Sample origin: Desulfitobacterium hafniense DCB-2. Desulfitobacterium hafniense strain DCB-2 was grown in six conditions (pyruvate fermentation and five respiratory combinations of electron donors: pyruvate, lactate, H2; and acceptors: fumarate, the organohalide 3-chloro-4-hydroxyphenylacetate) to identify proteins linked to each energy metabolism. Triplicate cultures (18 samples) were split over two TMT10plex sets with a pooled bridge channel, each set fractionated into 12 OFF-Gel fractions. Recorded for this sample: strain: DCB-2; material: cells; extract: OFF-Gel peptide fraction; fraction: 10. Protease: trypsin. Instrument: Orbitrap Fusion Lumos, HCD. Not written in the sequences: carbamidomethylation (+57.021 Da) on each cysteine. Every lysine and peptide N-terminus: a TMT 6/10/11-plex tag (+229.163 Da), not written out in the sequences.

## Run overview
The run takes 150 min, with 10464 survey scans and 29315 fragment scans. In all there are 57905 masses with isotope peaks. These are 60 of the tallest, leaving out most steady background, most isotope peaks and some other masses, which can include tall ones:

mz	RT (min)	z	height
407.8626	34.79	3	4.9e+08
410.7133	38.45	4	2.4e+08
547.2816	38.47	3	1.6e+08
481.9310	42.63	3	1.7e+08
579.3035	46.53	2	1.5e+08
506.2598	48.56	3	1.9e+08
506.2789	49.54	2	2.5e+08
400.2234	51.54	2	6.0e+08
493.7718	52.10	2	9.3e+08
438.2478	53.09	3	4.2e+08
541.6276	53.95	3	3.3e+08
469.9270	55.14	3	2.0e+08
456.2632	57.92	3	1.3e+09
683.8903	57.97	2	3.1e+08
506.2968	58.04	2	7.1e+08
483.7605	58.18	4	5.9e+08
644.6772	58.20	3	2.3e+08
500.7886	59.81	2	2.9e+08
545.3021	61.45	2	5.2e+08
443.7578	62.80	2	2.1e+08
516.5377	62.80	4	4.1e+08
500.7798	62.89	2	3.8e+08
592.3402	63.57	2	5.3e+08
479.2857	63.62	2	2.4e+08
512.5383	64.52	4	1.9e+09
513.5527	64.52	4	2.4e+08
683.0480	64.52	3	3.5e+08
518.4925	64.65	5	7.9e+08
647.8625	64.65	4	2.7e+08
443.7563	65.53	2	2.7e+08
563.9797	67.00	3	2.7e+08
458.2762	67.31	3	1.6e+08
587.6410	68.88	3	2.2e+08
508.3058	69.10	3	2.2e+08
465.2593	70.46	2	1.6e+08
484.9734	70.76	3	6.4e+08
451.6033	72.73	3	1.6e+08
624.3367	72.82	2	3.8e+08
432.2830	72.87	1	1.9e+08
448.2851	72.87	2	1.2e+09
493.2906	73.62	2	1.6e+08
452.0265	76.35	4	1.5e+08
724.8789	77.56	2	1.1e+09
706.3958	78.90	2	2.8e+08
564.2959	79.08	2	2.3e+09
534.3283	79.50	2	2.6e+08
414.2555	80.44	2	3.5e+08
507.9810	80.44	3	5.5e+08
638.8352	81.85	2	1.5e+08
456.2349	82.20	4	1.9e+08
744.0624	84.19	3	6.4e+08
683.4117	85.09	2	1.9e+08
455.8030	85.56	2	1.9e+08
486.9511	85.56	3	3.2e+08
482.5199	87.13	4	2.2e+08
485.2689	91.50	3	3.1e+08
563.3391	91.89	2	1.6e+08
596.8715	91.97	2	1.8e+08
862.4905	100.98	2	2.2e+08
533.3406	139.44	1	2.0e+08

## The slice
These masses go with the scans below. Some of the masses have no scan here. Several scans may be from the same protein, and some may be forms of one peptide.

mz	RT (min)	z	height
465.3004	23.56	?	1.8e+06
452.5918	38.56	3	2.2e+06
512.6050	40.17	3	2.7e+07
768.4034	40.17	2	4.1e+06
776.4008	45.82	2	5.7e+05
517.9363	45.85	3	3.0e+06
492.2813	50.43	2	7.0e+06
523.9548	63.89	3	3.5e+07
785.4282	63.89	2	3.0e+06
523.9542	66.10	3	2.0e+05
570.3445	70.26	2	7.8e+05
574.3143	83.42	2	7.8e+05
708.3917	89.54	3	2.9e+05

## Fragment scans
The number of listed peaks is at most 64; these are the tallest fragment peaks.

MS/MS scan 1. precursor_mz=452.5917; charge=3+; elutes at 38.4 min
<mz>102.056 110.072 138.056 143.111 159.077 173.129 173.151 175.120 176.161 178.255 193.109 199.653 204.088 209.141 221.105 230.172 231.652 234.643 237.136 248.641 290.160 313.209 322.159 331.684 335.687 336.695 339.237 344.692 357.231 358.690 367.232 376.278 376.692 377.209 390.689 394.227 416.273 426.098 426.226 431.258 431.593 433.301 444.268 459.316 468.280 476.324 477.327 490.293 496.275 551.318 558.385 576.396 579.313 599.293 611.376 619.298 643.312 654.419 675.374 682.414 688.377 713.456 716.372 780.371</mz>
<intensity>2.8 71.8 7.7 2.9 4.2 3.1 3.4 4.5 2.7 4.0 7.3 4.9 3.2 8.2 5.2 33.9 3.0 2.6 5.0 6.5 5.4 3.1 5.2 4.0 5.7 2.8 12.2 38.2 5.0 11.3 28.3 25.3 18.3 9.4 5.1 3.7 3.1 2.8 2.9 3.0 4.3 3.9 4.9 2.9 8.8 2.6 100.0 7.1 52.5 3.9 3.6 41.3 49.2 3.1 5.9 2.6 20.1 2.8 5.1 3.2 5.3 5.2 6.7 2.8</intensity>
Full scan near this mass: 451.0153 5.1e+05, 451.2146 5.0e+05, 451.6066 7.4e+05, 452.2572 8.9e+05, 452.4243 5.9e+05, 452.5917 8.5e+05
Fragment ions:
m/z 376.278: y1 +K
m/z 477.327: y2 +T
m/z 576.396: y3 +V
m/z 713.456: y4 +H
m/z 357.231: y4++
m/z 367.232: b1 +H
m/z 496.275: b2 +E
m/z 248.641: b2++
m/z 643.312: b3 +M(ox)
m/z 322.159: b3++
m/z 780.371: b4 +H
m/z 390.689: b4++
m/z 459.316: y2-H2O
m/z 558.385: y3-H2O
m/z 579.313: b3-CH4SO
m/z 716.372: b4-CH4SO
m/z 339.237: a1
m/z 468.280: a2
m/z 431.258: prec-CH4SO+++
m/z 209.141: int(HV-CO)
m/z 237.136: int(HV)
m/z 102.056: imm E
m/z 110.072: imm H
m/z 230.172: whole tag
m/z 431.593: prec-CH4SO+++ iso1
Assignment: HEM(ox)HVTK [confident]
Protein: DUF2089 domain-containing protein (Dhaf_1086, B8FZS2)

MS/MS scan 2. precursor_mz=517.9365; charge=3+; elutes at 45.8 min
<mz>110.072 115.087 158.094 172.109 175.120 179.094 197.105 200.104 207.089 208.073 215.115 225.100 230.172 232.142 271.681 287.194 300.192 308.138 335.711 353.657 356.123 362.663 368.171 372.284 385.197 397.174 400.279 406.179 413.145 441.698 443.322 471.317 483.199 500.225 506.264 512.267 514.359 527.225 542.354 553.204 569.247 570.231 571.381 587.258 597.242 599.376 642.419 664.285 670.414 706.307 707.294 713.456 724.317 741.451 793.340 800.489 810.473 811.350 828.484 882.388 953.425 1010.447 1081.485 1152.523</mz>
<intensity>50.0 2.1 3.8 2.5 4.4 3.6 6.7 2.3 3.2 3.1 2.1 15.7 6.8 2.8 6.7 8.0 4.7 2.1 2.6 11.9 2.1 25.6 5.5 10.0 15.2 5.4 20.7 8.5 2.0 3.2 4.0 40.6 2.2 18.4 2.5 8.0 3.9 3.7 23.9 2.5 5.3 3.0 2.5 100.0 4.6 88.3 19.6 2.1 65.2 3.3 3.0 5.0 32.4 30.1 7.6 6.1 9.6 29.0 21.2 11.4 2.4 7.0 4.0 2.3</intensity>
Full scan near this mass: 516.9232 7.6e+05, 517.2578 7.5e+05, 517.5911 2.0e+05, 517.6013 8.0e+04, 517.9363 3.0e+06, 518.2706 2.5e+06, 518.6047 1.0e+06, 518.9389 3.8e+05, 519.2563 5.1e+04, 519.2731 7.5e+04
Fragment ions:
m/z 175.120: y1 +R
m/z 232.142: y2 +G
m/z 385.197: y3 +H(ox)
m/z 500.225: y4 +D
m/z 587.258: y5 +S
m/z 724.317: y6 +H
m/z 362.663: y6++
m/z 811.350: y7 +S
m/z 406.179: y7++
m/z 882.388: y8 +A
m/z 441.698: y8++
m/z 953.425: y9 +A
m/z 1010.447: y10 +G
m/z 1081.485: y11 +A
m/z 1152.523: y12 +A
m/z 287.194: b1 +G
m/z 400.279: b2 +I
m/z 471.317: b3 +A
m/z 542.354: b4 +A
m/z 599.376: b5 +G
m/z 670.414: b6 +A
m/z 741.451: b7 +A
m/z 828.484: b8 +S
m/z 158.094: y1-NH3
m/z 215.115: y2-NH3
m/z 368.171: y3-NH3
m/z 483.199: y4-NH3
m/z 569.247: y5-H2O
m/z 570.231: y5-NH3
m/z 706.307: y6-H2O
m/z 707.294: y6-NH3
m/z 353.657: y6-H2O++
m/z 793.340: y7-H2O
m/z 397.174: y7-H2O++
m/z 810.473: b8-H2O
m/z 372.284: a2
m/z 443.322: a3
m/z 514.359: a4
m/z 571.381: a5
m/z 642.419: a6
m/z 713.456: a7
m/z 800.489: a8
m/z 197.105: int(SH-CO)
m/z 200.104: int(AAG)
m/z 207.089: int(SH-H2O)
m/z 225.100: int(SH)
m/z 356.123: int(SDH(ox))
m/z 413.145: int(SDH(ox)G)
m/z 110.072: imm H
m/z 230.172: whole tag
Assignment: GIAAGAASHSDH(ox)GR [probable]
Protein: Carbon monoxide dehydrogenase (Dhaf_3792, B8FRP8)

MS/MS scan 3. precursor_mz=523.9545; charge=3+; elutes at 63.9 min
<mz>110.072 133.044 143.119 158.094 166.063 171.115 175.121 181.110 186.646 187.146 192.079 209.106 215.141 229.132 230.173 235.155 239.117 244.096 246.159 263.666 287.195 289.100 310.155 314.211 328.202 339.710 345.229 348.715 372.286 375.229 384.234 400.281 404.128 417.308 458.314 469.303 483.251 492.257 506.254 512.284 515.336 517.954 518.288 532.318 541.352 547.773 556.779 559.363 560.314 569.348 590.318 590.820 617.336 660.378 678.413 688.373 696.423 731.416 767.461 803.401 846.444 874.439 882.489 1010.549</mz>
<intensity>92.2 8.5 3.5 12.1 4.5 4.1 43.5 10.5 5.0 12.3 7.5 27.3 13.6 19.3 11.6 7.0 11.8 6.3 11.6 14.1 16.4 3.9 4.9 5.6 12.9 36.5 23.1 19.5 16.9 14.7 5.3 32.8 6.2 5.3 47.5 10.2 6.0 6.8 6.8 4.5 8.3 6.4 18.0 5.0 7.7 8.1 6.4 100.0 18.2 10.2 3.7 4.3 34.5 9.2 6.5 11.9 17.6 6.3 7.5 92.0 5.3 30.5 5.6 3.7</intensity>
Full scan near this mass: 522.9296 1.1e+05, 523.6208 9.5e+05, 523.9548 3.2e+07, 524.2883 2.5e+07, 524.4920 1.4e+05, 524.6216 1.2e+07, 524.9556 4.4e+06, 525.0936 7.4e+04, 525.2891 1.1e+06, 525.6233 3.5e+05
Fragment ions:
m/z 175.121: y1 +R
m/z 246.159: y2 +A
m/z 345.229: y3 +V
m/z 458.314: y4 +I
m/z 559.363: y5 +T
m/z 696.423: y6 +H
m/z 348.715: y6++
m/z 767.461: y7 +A
m/z 384.234: y7++
m/z 882.489: y8 +D
m/z 1010.549: y10 +GA
m/z 287.195: b1 +G
m/z 400.281: b2 +I
m/z 560.314: b3 +C
m/z 617.336: b4 +G
m/z 688.373: b5 +A
m/z 803.401: b6 +D
m/z 874.439: b7 +A
m/z 506.254: b8++ +H
m/z 556.779: b9++ +T
m/z 158.094: y1-NH3
m/z 229.132: y2-NH3
m/z 328.202: y3-NH3
m/z 541.352: y5-H2O
m/z 678.413: y6-H2O
m/z 339.710: y6-H2O++
m/z 375.229: y7-H2O++
m/z 547.773: b9-H2O++
m/z 372.286: a2
m/z 532.318: a3
m/z 660.378: a5
m/z 846.444: a7
m/z 517.954: prec-H2O+++
m/z 143.119: int(VA-CO)
m/z 171.115: int(VA)
m/z 181.110: int(AH-CO)
m/z 187.146: int(TI-CO)
m/z 209.106: int(AH)
m/z 215.141: int(TI)
m/z 239.117: int(HT)
m/z 244.096: int(GAD)
m/z 289.100: int(CGA)
m/z 310.155: int(AHT)
m/z 314.211: int(TIV)
m/z 404.128: int(CGAD)
m/z 110.072: imm H
m/z 133.044: imm C(cam)
m/z 230.173: whole tag
Assignment: GICGADAHTIVAR [confident]
Protein: Carbon monoxide dehydrogenase (Dhaf_3792, B8FRP8)

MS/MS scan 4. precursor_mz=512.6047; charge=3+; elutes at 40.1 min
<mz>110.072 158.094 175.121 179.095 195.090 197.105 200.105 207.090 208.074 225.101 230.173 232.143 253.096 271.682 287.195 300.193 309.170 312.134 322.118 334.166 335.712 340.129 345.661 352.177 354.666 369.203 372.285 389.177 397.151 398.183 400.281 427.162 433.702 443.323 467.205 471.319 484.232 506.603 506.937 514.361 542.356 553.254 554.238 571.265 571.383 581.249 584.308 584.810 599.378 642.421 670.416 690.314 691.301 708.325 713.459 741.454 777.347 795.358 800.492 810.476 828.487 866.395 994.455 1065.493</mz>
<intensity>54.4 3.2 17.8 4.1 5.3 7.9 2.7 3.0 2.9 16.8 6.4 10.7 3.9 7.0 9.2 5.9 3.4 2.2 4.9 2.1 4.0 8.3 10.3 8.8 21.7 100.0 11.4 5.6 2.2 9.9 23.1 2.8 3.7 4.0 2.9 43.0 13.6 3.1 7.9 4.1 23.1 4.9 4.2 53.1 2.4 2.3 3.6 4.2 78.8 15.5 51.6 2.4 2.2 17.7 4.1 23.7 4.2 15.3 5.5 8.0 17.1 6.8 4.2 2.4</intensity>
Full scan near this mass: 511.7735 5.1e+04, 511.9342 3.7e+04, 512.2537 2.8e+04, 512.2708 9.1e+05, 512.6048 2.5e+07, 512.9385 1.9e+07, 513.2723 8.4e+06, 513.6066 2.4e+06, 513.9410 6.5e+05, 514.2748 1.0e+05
Relative to scan 2, the neutral mass is about 16.00 Da lighter. The peaks in common include that scan's b3, b4, b5, b6, b7, b8, y1 and y2. Moved by the same mass, divided by the ion's charge: scan 2's y3 to 369.203, y4 to 484.232, y5 to 571.265, y6 to 708.325, y6++ to 354.666.
Fragment ions:
m/z 175.121: y1 +R
m/z 232.143: y2 +G
m/z 369.203: y3 +H
m/z 484.232: y4 +D
m/z 571.265: y5 +S
m/z 708.325: y6 +H
m/z 354.666: y6++
m/z 795.358: y7 +S
m/z 398.183: y7++
m/z 866.395: y8 +A
m/z 433.702: y8++
m/z 994.455: y10 +GA
m/z 1065.493: y11 +A
m/z 287.195: b1 +G
m/z 400.281: b2 +I
m/z 471.319: b3 +A
m/z 542.356: b4 +A
m/z 599.378: b5 +G
m/z 670.416: b6 +A
m/z 741.454: b7 +A
m/z 828.487: b8 +S
m/z 584.308: b11++ +HSD
m/z 158.094: y1-NH3
m/z 352.177: y3-NH3
m/z 467.205: y4-NH3
m/z 553.254: y5-H2O
m/z 554.238: y5-NH3
m/z 690.314: y6-H2O
m/z 691.301: y6-NH3
m/z 345.661: y6-H2O++
m/z 777.347: y7-H2O
m/z 389.177: y7-H2O++
m/z 810.476: b8-H2O
m/z 372.285: a2
m/z 443.323: a3
m/z 514.361: a4
m/z 571.383: a5
m/z 642.421: a6
m/z 713.459: a7
m/z 800.492: a8
m/z 506.603: prec-H2O+++
m/z 195.090: int(HG)
m/z 197.105: int(SH-CO)
m/z 200.105: int(AAG)
m/z 207.090: int(SH-H2O)
m/z 225.101: int(SH)
m/z 253.096: int(DH)
m/z 312.134: int(SHS)
m/z 322.118: int(HSD-H2O)
m/z 340.129: int(HSD)
m/z 397.151: int(SDHG)
m/z 427.162: int(SHSD)
m/z 110.072: imm H
m/z 230.173: whole tag
m/z 584.810: b11++ iso1
Assignment: GIAAGAASHSDHGR [confident]
Protein: Carbon monoxide dehydrogenase (Dhaf_3792, B8FRP8)

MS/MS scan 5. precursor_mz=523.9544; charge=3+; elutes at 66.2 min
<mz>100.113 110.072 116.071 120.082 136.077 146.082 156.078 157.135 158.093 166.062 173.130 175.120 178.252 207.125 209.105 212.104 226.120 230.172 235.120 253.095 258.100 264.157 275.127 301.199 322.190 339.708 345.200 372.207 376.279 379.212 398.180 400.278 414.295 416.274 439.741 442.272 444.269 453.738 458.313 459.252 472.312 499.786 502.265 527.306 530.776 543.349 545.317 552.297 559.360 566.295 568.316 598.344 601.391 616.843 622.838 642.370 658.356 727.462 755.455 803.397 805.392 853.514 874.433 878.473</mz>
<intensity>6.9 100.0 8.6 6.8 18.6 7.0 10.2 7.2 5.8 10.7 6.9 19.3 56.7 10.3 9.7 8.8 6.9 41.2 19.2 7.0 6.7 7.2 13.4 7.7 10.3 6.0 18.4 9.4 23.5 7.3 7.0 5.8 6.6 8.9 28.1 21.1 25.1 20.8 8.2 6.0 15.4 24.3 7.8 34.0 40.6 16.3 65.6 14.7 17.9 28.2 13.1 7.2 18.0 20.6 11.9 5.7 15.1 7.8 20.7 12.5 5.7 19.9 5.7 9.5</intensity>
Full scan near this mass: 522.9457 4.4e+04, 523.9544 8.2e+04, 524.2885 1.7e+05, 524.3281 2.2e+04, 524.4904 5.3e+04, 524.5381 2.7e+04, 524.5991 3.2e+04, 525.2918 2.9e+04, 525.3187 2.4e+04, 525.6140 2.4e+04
The same precursor as scan 3, but 2 min later. Recurring here: that scan's b2, b6, b7, y1, y4 and y5.
Fragment ions:
m/z 175.120: y1 +R
m/z 458.313: y4 +IVA
m/z 559.360: y5 +T
m/z 400.278: b2 +GI
m/z 803.397: b6
m/z 874.433: b7 +A
m/z 158.093: y1-NH3
m/z 339.708: y6-H2O++
m/z 110.072: imm H
m/z 230.172: whole tag
Assignment: GICGADAHTIVAR [confident]
Protein: Carbon monoxide dehydrogenase (Dhaf_3792, B8FRP8)

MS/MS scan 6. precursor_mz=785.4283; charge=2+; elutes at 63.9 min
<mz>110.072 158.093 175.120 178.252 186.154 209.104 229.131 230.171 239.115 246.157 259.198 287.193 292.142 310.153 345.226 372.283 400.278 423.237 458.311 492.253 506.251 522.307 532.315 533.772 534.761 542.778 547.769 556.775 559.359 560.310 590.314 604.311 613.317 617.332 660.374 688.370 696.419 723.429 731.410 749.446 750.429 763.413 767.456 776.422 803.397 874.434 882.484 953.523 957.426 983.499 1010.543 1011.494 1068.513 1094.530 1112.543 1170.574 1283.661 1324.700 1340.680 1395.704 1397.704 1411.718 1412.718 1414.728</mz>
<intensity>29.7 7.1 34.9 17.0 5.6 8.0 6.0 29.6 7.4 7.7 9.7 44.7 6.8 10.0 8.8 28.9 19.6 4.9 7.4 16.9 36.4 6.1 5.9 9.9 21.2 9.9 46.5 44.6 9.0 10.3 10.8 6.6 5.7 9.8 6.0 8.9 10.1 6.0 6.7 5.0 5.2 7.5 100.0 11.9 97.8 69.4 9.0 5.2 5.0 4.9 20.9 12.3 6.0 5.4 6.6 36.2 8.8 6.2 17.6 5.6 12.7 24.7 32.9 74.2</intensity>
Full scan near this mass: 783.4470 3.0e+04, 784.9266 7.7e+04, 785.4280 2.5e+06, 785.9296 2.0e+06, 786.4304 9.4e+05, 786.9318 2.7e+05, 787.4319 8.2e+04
The same neutral mass as scan 3, at another charge and at about the same time. Shared peaks include scan 3's y2, y3, y4, y5, y6, y7, y8 and y10.
Fragment ions:
m/z 175.120: y1 +R
m/z 246.157: y2 +A
m/z 345.226: y3 +V
m/z 458.311: y4 +I
m/z 559.359: y5 +T
m/z 696.419: y6 +H
m/z 767.456: y7 +A
m/z 882.484: y8 +D
m/z 953.523: y9 +A
m/z 1010.543: y10 +G
m/z 1170.574: y11 +C
m/z 1283.661: y12 +I
m/z 287.193: b1 +G
m/z 400.278: b2 +I
m/z 560.310: b3 +C
m/z 617.332: b4 +G
m/z 688.370: b5 +A
m/z 803.397: b6 +D
m/z 874.434: b7 +A
m/z 1011.494: b8 +H
m/z 506.251: b8++
m/z 1112.543: b9 +T
m/z 556.775: b9++
m/z 613.317: b10++ +I
m/z 1324.700: b11 +V
m/z 158.093: y1-NH3
m/z 229.131: y2-NH3
m/z 749.446: y7-H2O
m/z 750.429: y7-NH3
m/z 1094.530: b9-H2O
m/z 547.769: b9-H2O++
m/z 604.311: b10-H2O++
m/z 259.198: a1
m/z 372.283: a2
m/z 532.315: a3
m/z 660.374: a5
m/z 983.499: a8
m/z 776.422: prec-H2O++
m/z 209.104: int(AH)
m/z 239.115: int(HT)
m/z 292.142: int(AHT-H2O)
m/z 310.153: int(AHT)
m/z 423.237: int(AHTI)
m/z 110.072: imm H
m/z 230.171: whole tag
Assignment: GICGADAHTIVAR [confident]
Protein: Carbon monoxide dehydrogenase (Dhaf_3792, B8FRP8)

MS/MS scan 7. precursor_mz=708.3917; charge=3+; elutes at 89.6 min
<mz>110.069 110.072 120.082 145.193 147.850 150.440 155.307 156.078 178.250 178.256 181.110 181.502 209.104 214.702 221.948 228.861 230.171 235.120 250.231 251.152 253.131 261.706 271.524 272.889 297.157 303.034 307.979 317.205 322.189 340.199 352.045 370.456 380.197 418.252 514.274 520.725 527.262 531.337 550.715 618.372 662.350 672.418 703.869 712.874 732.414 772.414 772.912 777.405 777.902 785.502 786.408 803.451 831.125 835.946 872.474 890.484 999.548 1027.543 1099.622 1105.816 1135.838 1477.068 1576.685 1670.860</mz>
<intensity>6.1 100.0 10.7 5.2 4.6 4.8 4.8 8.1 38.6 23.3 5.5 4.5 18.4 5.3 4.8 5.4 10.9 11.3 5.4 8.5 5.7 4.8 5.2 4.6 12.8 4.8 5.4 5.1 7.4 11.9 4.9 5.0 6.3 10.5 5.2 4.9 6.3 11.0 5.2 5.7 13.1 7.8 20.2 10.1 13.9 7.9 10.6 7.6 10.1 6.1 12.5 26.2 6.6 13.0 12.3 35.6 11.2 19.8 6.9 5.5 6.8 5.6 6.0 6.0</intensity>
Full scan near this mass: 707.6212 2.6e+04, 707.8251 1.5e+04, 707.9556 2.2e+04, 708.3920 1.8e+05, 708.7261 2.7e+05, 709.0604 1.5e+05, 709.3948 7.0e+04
Fragment ions:
m/z 340.199: y3 +HAL
m/z 317.205: b1 +S
m/z 418.252: b2 +T
m/z 531.337: b3 +I
m/z 618.372: b4 +S
m/z 732.414: b5 +N
m/z 803.451: b6 +A
m/z 890.484: b7 +S
m/z 1027.543: b8 +H
m/z 514.274: b8++
m/z 662.350: b11++ +PAQ
m/z 712.874: b12++ +T
m/z 786.408: b13++ +F
m/z 835.946: b14++ +V
m/z 322.189: y3-H2O
m/z 872.474: b7-H2O
m/z 703.869: b12-H2O++
m/z 777.405: b13-H2O++
m/z 777.902: b13-NH3++
m/z 999.548: a8
m/z 181.110: int(HA-CO)
m/z 209.104: int(HA)
m/z 235.120: int(HP)
m/z 251.152: int(LH)
m/z 297.157: int(PAQ)
m/z 110.072: imm H
m/z 120.082: imm F
m/z 230.171: whole tag
Assignment: STISNASHPAQTFVLHAL [confident]
Protein: Aminotransferase class I and II (Dhaf_2948, B8FYP8)

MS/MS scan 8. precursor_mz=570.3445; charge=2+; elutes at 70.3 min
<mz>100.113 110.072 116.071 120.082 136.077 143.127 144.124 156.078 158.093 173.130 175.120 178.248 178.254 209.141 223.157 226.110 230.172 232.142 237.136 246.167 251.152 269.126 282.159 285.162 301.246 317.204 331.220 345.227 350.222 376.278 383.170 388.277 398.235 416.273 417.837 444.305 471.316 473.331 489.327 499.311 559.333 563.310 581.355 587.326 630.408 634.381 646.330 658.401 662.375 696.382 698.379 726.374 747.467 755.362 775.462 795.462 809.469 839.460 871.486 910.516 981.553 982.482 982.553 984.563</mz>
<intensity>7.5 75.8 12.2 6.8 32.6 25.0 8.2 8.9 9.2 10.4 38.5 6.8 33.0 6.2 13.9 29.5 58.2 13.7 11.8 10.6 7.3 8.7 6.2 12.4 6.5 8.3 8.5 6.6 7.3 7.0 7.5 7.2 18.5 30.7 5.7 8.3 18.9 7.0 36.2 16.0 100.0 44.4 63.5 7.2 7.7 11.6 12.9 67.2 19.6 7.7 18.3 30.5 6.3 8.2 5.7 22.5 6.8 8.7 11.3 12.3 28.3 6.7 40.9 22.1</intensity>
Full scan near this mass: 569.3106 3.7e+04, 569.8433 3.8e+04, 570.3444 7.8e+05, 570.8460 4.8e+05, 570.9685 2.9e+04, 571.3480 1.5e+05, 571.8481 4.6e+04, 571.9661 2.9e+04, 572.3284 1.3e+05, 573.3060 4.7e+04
Fragment ions:
m/z 175.120: y1 +R
m/z 232.142: y2 +G
m/z 345.227: y3 +I
m/z 581.355: y5 +VH
m/z 696.382: y6 +D
m/z 809.469: y7 +L
m/z 331.220: b1 +T
m/z 444.305: b2 +L
m/z 559.333: b3 +D
m/z 658.401: b4 +V
m/z 795.462: b5 +H
m/z 398.235: b5++
m/z 158.093: y1-NH3
m/z 630.408: a4
m/z 350.222: int(VHI)
m/z 110.072: imm H
m/z 230.172: whole tag
Assignment: TLDVHIGR [confident]
Protein: Heme response regulator HssR (Dhaf_1740, B8FPX2)

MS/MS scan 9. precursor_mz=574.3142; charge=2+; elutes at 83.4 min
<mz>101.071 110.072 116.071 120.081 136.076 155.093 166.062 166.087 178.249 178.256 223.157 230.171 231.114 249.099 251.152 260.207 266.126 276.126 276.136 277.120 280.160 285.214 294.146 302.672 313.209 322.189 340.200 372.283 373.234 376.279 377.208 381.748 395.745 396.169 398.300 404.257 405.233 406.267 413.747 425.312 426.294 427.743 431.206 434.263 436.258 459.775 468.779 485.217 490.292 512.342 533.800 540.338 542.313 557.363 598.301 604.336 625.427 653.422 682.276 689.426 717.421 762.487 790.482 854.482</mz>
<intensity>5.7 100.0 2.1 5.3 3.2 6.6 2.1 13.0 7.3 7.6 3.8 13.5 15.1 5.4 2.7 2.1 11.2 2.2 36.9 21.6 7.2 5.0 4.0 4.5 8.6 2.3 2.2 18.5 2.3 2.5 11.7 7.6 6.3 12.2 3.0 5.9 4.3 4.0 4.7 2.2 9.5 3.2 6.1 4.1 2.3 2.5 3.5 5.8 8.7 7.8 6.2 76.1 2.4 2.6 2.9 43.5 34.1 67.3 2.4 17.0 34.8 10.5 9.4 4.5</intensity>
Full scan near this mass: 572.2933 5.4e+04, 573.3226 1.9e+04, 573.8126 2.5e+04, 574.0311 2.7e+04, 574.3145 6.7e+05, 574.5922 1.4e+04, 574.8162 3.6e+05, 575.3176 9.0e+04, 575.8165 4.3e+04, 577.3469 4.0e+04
Fragment ions:
m/z 166.087: y1 +F
m/z 294.146: y2 +Q
m/z 431.206: y3 +H
m/z 377.208: b1 +M(ox)
m/z 490.292: b2 +I
m/z 604.336: b3 +N
m/z 717.421: b4 +L
m/z 854.482: b5 +H
m/z 427.743: b5++
m/z 276.136: y2-H2O
m/z 277.120: y2-NH3
m/z 426.294: b2-CH4SO
m/z 540.338: b3-CH4SO
m/z 653.422: b4-CH4SO
m/z 790.482: b5-CH4SO
m/z 689.426: a4
m/z 542.313: prec-CH4SO++
m/z 101.071: imm Q
m/z 110.072: imm H
m/z 120.081: imm F
m/z 230.171: whole tag
Assignment: M(ox)INLHQF [confident]
Protein: Methyl-accepting chemotaxis sensory transducer (Dhaf_4393, B8FVJ6)

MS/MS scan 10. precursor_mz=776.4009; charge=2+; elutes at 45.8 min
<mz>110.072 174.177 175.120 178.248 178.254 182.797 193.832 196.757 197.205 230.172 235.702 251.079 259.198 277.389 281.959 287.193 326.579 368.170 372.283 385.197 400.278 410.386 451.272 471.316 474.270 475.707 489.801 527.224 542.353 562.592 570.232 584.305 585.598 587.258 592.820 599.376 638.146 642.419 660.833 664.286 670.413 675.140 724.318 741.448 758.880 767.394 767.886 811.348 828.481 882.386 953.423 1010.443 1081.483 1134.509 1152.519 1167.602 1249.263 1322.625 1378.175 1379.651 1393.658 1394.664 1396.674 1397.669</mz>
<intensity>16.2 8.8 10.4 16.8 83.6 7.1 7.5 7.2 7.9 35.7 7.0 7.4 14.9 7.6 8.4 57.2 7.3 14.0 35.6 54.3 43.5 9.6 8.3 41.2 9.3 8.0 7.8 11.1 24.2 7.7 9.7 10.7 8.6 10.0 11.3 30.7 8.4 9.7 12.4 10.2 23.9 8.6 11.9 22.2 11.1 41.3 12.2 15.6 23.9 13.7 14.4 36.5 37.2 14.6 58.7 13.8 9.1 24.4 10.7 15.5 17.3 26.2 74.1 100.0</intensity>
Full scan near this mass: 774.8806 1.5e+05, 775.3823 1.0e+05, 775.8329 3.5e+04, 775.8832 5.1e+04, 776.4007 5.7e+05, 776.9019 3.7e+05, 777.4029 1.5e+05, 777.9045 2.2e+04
The same neutral mass as scan 2, at another charge and at about the same time. Recurring here: scan 2's y5, y6, y7, y8, y9, y10, y11 and y12.
Fragment ions:
m/z 175.120: y1 +R
m/z 385.197: y3 +H(ox)G
m/z 587.258: y5 +SD
m/z 724.318: y6 +H
m/z 811.348: y7 +S
m/z 882.386: y8 +A
m/z 953.423: y9 +A
m/z 1010.443: y10 +G
m/z 1081.483: y11 +A
m/z 1152.519: y12 +A
m/z 287.193: b1 +G
m/z 400.278: b2 +I
m/z 471.316: b3 +A
m/z 542.353: b4 +A
m/z 599.376: b5 +G
m/z 670.413: b6 +A
m/z 741.448: b7 +A
m/z 828.481: b8 +S
m/z 1167.602: b11 +HSD
m/z 584.305: b11++
m/z 660.833: b12++ +H(ox)
m/z 368.170: y3-NH3
m/z 570.232: y5-NH3
m/z 1134.509: y12-H2O
m/z 474.270: b9-H2O++
m/z 259.198: a1
m/z 372.283: a2
m/z 642.419: a6
m/z 767.394: prec-H2O++
m/z 767.886: prec-NH3++
m/z 110.072: imm H
m/z 230.172: whole tag
Assignment: GIAAGAASHSDH(ox)GR [probable]
Protein: Carbon monoxide dehydrogenase (Dhaf_3792, B8FRP8)

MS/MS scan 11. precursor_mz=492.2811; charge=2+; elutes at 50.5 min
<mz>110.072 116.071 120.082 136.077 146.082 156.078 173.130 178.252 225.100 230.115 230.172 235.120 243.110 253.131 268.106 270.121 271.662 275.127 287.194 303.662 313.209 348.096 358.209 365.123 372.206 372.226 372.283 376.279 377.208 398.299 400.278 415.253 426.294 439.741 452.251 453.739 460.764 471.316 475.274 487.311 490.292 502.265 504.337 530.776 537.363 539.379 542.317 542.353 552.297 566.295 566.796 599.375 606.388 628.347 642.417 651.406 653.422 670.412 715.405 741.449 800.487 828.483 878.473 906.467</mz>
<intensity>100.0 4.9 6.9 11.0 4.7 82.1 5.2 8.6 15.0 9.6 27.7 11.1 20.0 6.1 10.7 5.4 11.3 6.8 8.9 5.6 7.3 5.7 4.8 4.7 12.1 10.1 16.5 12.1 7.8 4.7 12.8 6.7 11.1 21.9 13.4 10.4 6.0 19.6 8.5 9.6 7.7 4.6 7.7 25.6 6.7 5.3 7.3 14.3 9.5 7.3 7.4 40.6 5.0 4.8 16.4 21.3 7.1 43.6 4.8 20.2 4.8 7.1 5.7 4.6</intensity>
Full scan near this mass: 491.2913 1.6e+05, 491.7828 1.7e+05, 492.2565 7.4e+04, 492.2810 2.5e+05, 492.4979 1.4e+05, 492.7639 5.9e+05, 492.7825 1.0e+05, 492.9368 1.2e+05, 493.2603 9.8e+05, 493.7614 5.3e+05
Relative to scan 4, the neutral mass is about 552.24 Da lighter. The peaks in common include scan 4's b1, b2, b3, b4, b5, b6, b7 and b8. Shifted by that mass: scan 4's y6 to 156.078 (y1 here), y7 to 243.110 (y2 here).
Fragment ions:
m/z 156.078: y1 +H
m/z 243.110: y2 +S
m/z 287.194: b1 +G
m/z 400.278: b2 +I
m/z 471.316: b3 +A
m/z 542.353: b4 +A
m/z 599.375: b5 +G
m/z 670.412: b6 +A
m/z 741.449: b7 +A
m/z 828.483: b8 +S
m/z 225.100: y2-H2O
m/z 372.283: a2
m/z 642.417: a6
m/z 800.487: a8
m/z 230.115: int(AAS)
m/z 110.072: imm H
m/z 230.172: whole tag
Assignment: GIAAGAASH [confident]
Protein: Carbon monoxide dehydrogenase (Dhaf_3792, B8FRP8)

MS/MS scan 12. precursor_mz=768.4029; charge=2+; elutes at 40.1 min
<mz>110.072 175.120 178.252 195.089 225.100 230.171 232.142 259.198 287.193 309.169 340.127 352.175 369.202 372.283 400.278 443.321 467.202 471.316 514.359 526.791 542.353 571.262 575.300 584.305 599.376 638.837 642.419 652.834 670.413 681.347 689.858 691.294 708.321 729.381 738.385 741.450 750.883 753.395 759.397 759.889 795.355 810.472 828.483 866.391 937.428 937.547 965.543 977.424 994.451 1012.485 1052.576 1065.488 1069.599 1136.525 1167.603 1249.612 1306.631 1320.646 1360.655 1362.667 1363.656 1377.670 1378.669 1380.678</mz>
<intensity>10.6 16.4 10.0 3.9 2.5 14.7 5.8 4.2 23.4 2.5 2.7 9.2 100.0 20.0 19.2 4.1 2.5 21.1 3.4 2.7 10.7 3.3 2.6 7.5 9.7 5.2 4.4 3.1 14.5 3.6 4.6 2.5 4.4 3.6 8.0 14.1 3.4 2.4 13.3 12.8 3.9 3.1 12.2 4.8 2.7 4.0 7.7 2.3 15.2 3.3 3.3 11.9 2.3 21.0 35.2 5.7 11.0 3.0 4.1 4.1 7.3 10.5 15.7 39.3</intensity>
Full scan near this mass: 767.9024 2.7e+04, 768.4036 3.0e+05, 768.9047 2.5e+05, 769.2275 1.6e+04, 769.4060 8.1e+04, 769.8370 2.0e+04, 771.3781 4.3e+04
The same neutral mass as scan 4, at another charge and at about the same time. Shared peaks include that scan's y2, y3, y5, y6, y7, y8, y10 and y11.
Fragment ions:
m/z 175.120: y1 +R
m/z 232.142: y2 +G
m/z 369.202: y3 +H
m/z 571.262: y5 +SD
m/z 708.321: y6 +H
m/z 795.355: y7 +S
m/z 866.391: y8 +A
m/z 937.428: y9 +A
m/z 994.451: y10 +G
m/z 1065.488: y11 +A
m/z 1136.525: y12 +A
m/z 1249.612: y13 +I
m/z 287.193: b1 +G
m/z 400.278: b2 +I
m/z 471.316: b3 +A
m/z 542.353: b4 +A
m/z 599.376: b5 +G
m/z 670.413: b6 +A
m/z 741.450: b7 +A
m/z 828.483: b8 +S
m/z 965.543: b9 +H
m/z 1052.576: b10 +S
m/z 526.791: b10++
m/z 1167.603: b11 +D
m/z 584.305: b11++
m/z 652.834: b12++ +H
m/z 681.347: b13++ +G
m/z 352.175: y3-NH3
m/z 467.202: y4-NH3
m/z 691.294: y6-NH3
m/z 977.424: y10-NH3
m/z 810.472: b8-H2O
m/z 575.300: b11-H2O++
m/z 259.198: a1
m/z 372.283: a2
m/z 443.321: a3
m/z 514.359: a4
m/z 642.419: a6
m/z 937.547: a9
m/z 759.397: prec-H2O++
m/z 759.889: prec-NH3++
m/z 195.089: int(HG)
m/z 225.100: int(SH)
m/z 340.127: int(HSD)
m/z 110.072: imm H
m/z 230.171: whole tag
Assignment: GIAAGAASHSDHGR [confident]
Protein: Carbon monoxide dehydrogenase (Dhaf_3792, B8FRP8)

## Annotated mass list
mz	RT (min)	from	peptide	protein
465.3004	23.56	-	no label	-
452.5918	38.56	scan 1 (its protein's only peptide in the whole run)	HEM(ox)HVTK	DUF2089 domain-containing protein (B8FZS2) (rests on one peptide)
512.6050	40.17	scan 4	GIAAGAASHSDHGR	Carbon monoxide dehydrogenase (B8FRP8)
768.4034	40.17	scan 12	GIAAGAASHSDHGR	Carbon monoxide dehydrogenase (B8FRP8)
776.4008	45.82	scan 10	GIAAGAASHSDH(ox)GR	Carbon monoxide dehydrogenase (B8FRP8)
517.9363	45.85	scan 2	GIAAGAASHSDH(ox)GR	Carbon monoxide dehydrogenase (B8FRP8)
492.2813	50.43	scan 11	GIAAGAASH	Carbon monoxide dehydrogenase (B8FRP8)
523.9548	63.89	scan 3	GICGADAHTIVAR	Carbon monoxide dehydrogenase (B8FRP8)
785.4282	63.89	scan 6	GICGADAHTIVAR	Carbon monoxide dehydrogenase (B8FRP8)
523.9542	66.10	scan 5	GICGADAHTIVAR	Carbon monoxide dehydrogenase (B8FRP8)
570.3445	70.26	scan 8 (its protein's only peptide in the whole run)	TLDVHIGR	Heme response regulator HssR (B8FPX2) (rests on one peptide)
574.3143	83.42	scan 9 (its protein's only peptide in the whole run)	M(ox)INLHQF	Methyl-accepting chemotaxis sensory transducer (B8FVJ6) (rests on one peptide)
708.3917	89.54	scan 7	STISNASHPAQTFVLHAL	Aminotransferase class I and II (B8FYP8)

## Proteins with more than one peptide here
- Scans 2, 3, 4, 5, 6, 10, 11 and 12: 3 peptides of Carbon monoxide dehydrogenase (Dhaf_3792, B8FRP8). These scans cover residues 66-78 and 83-96 of its 635 residues.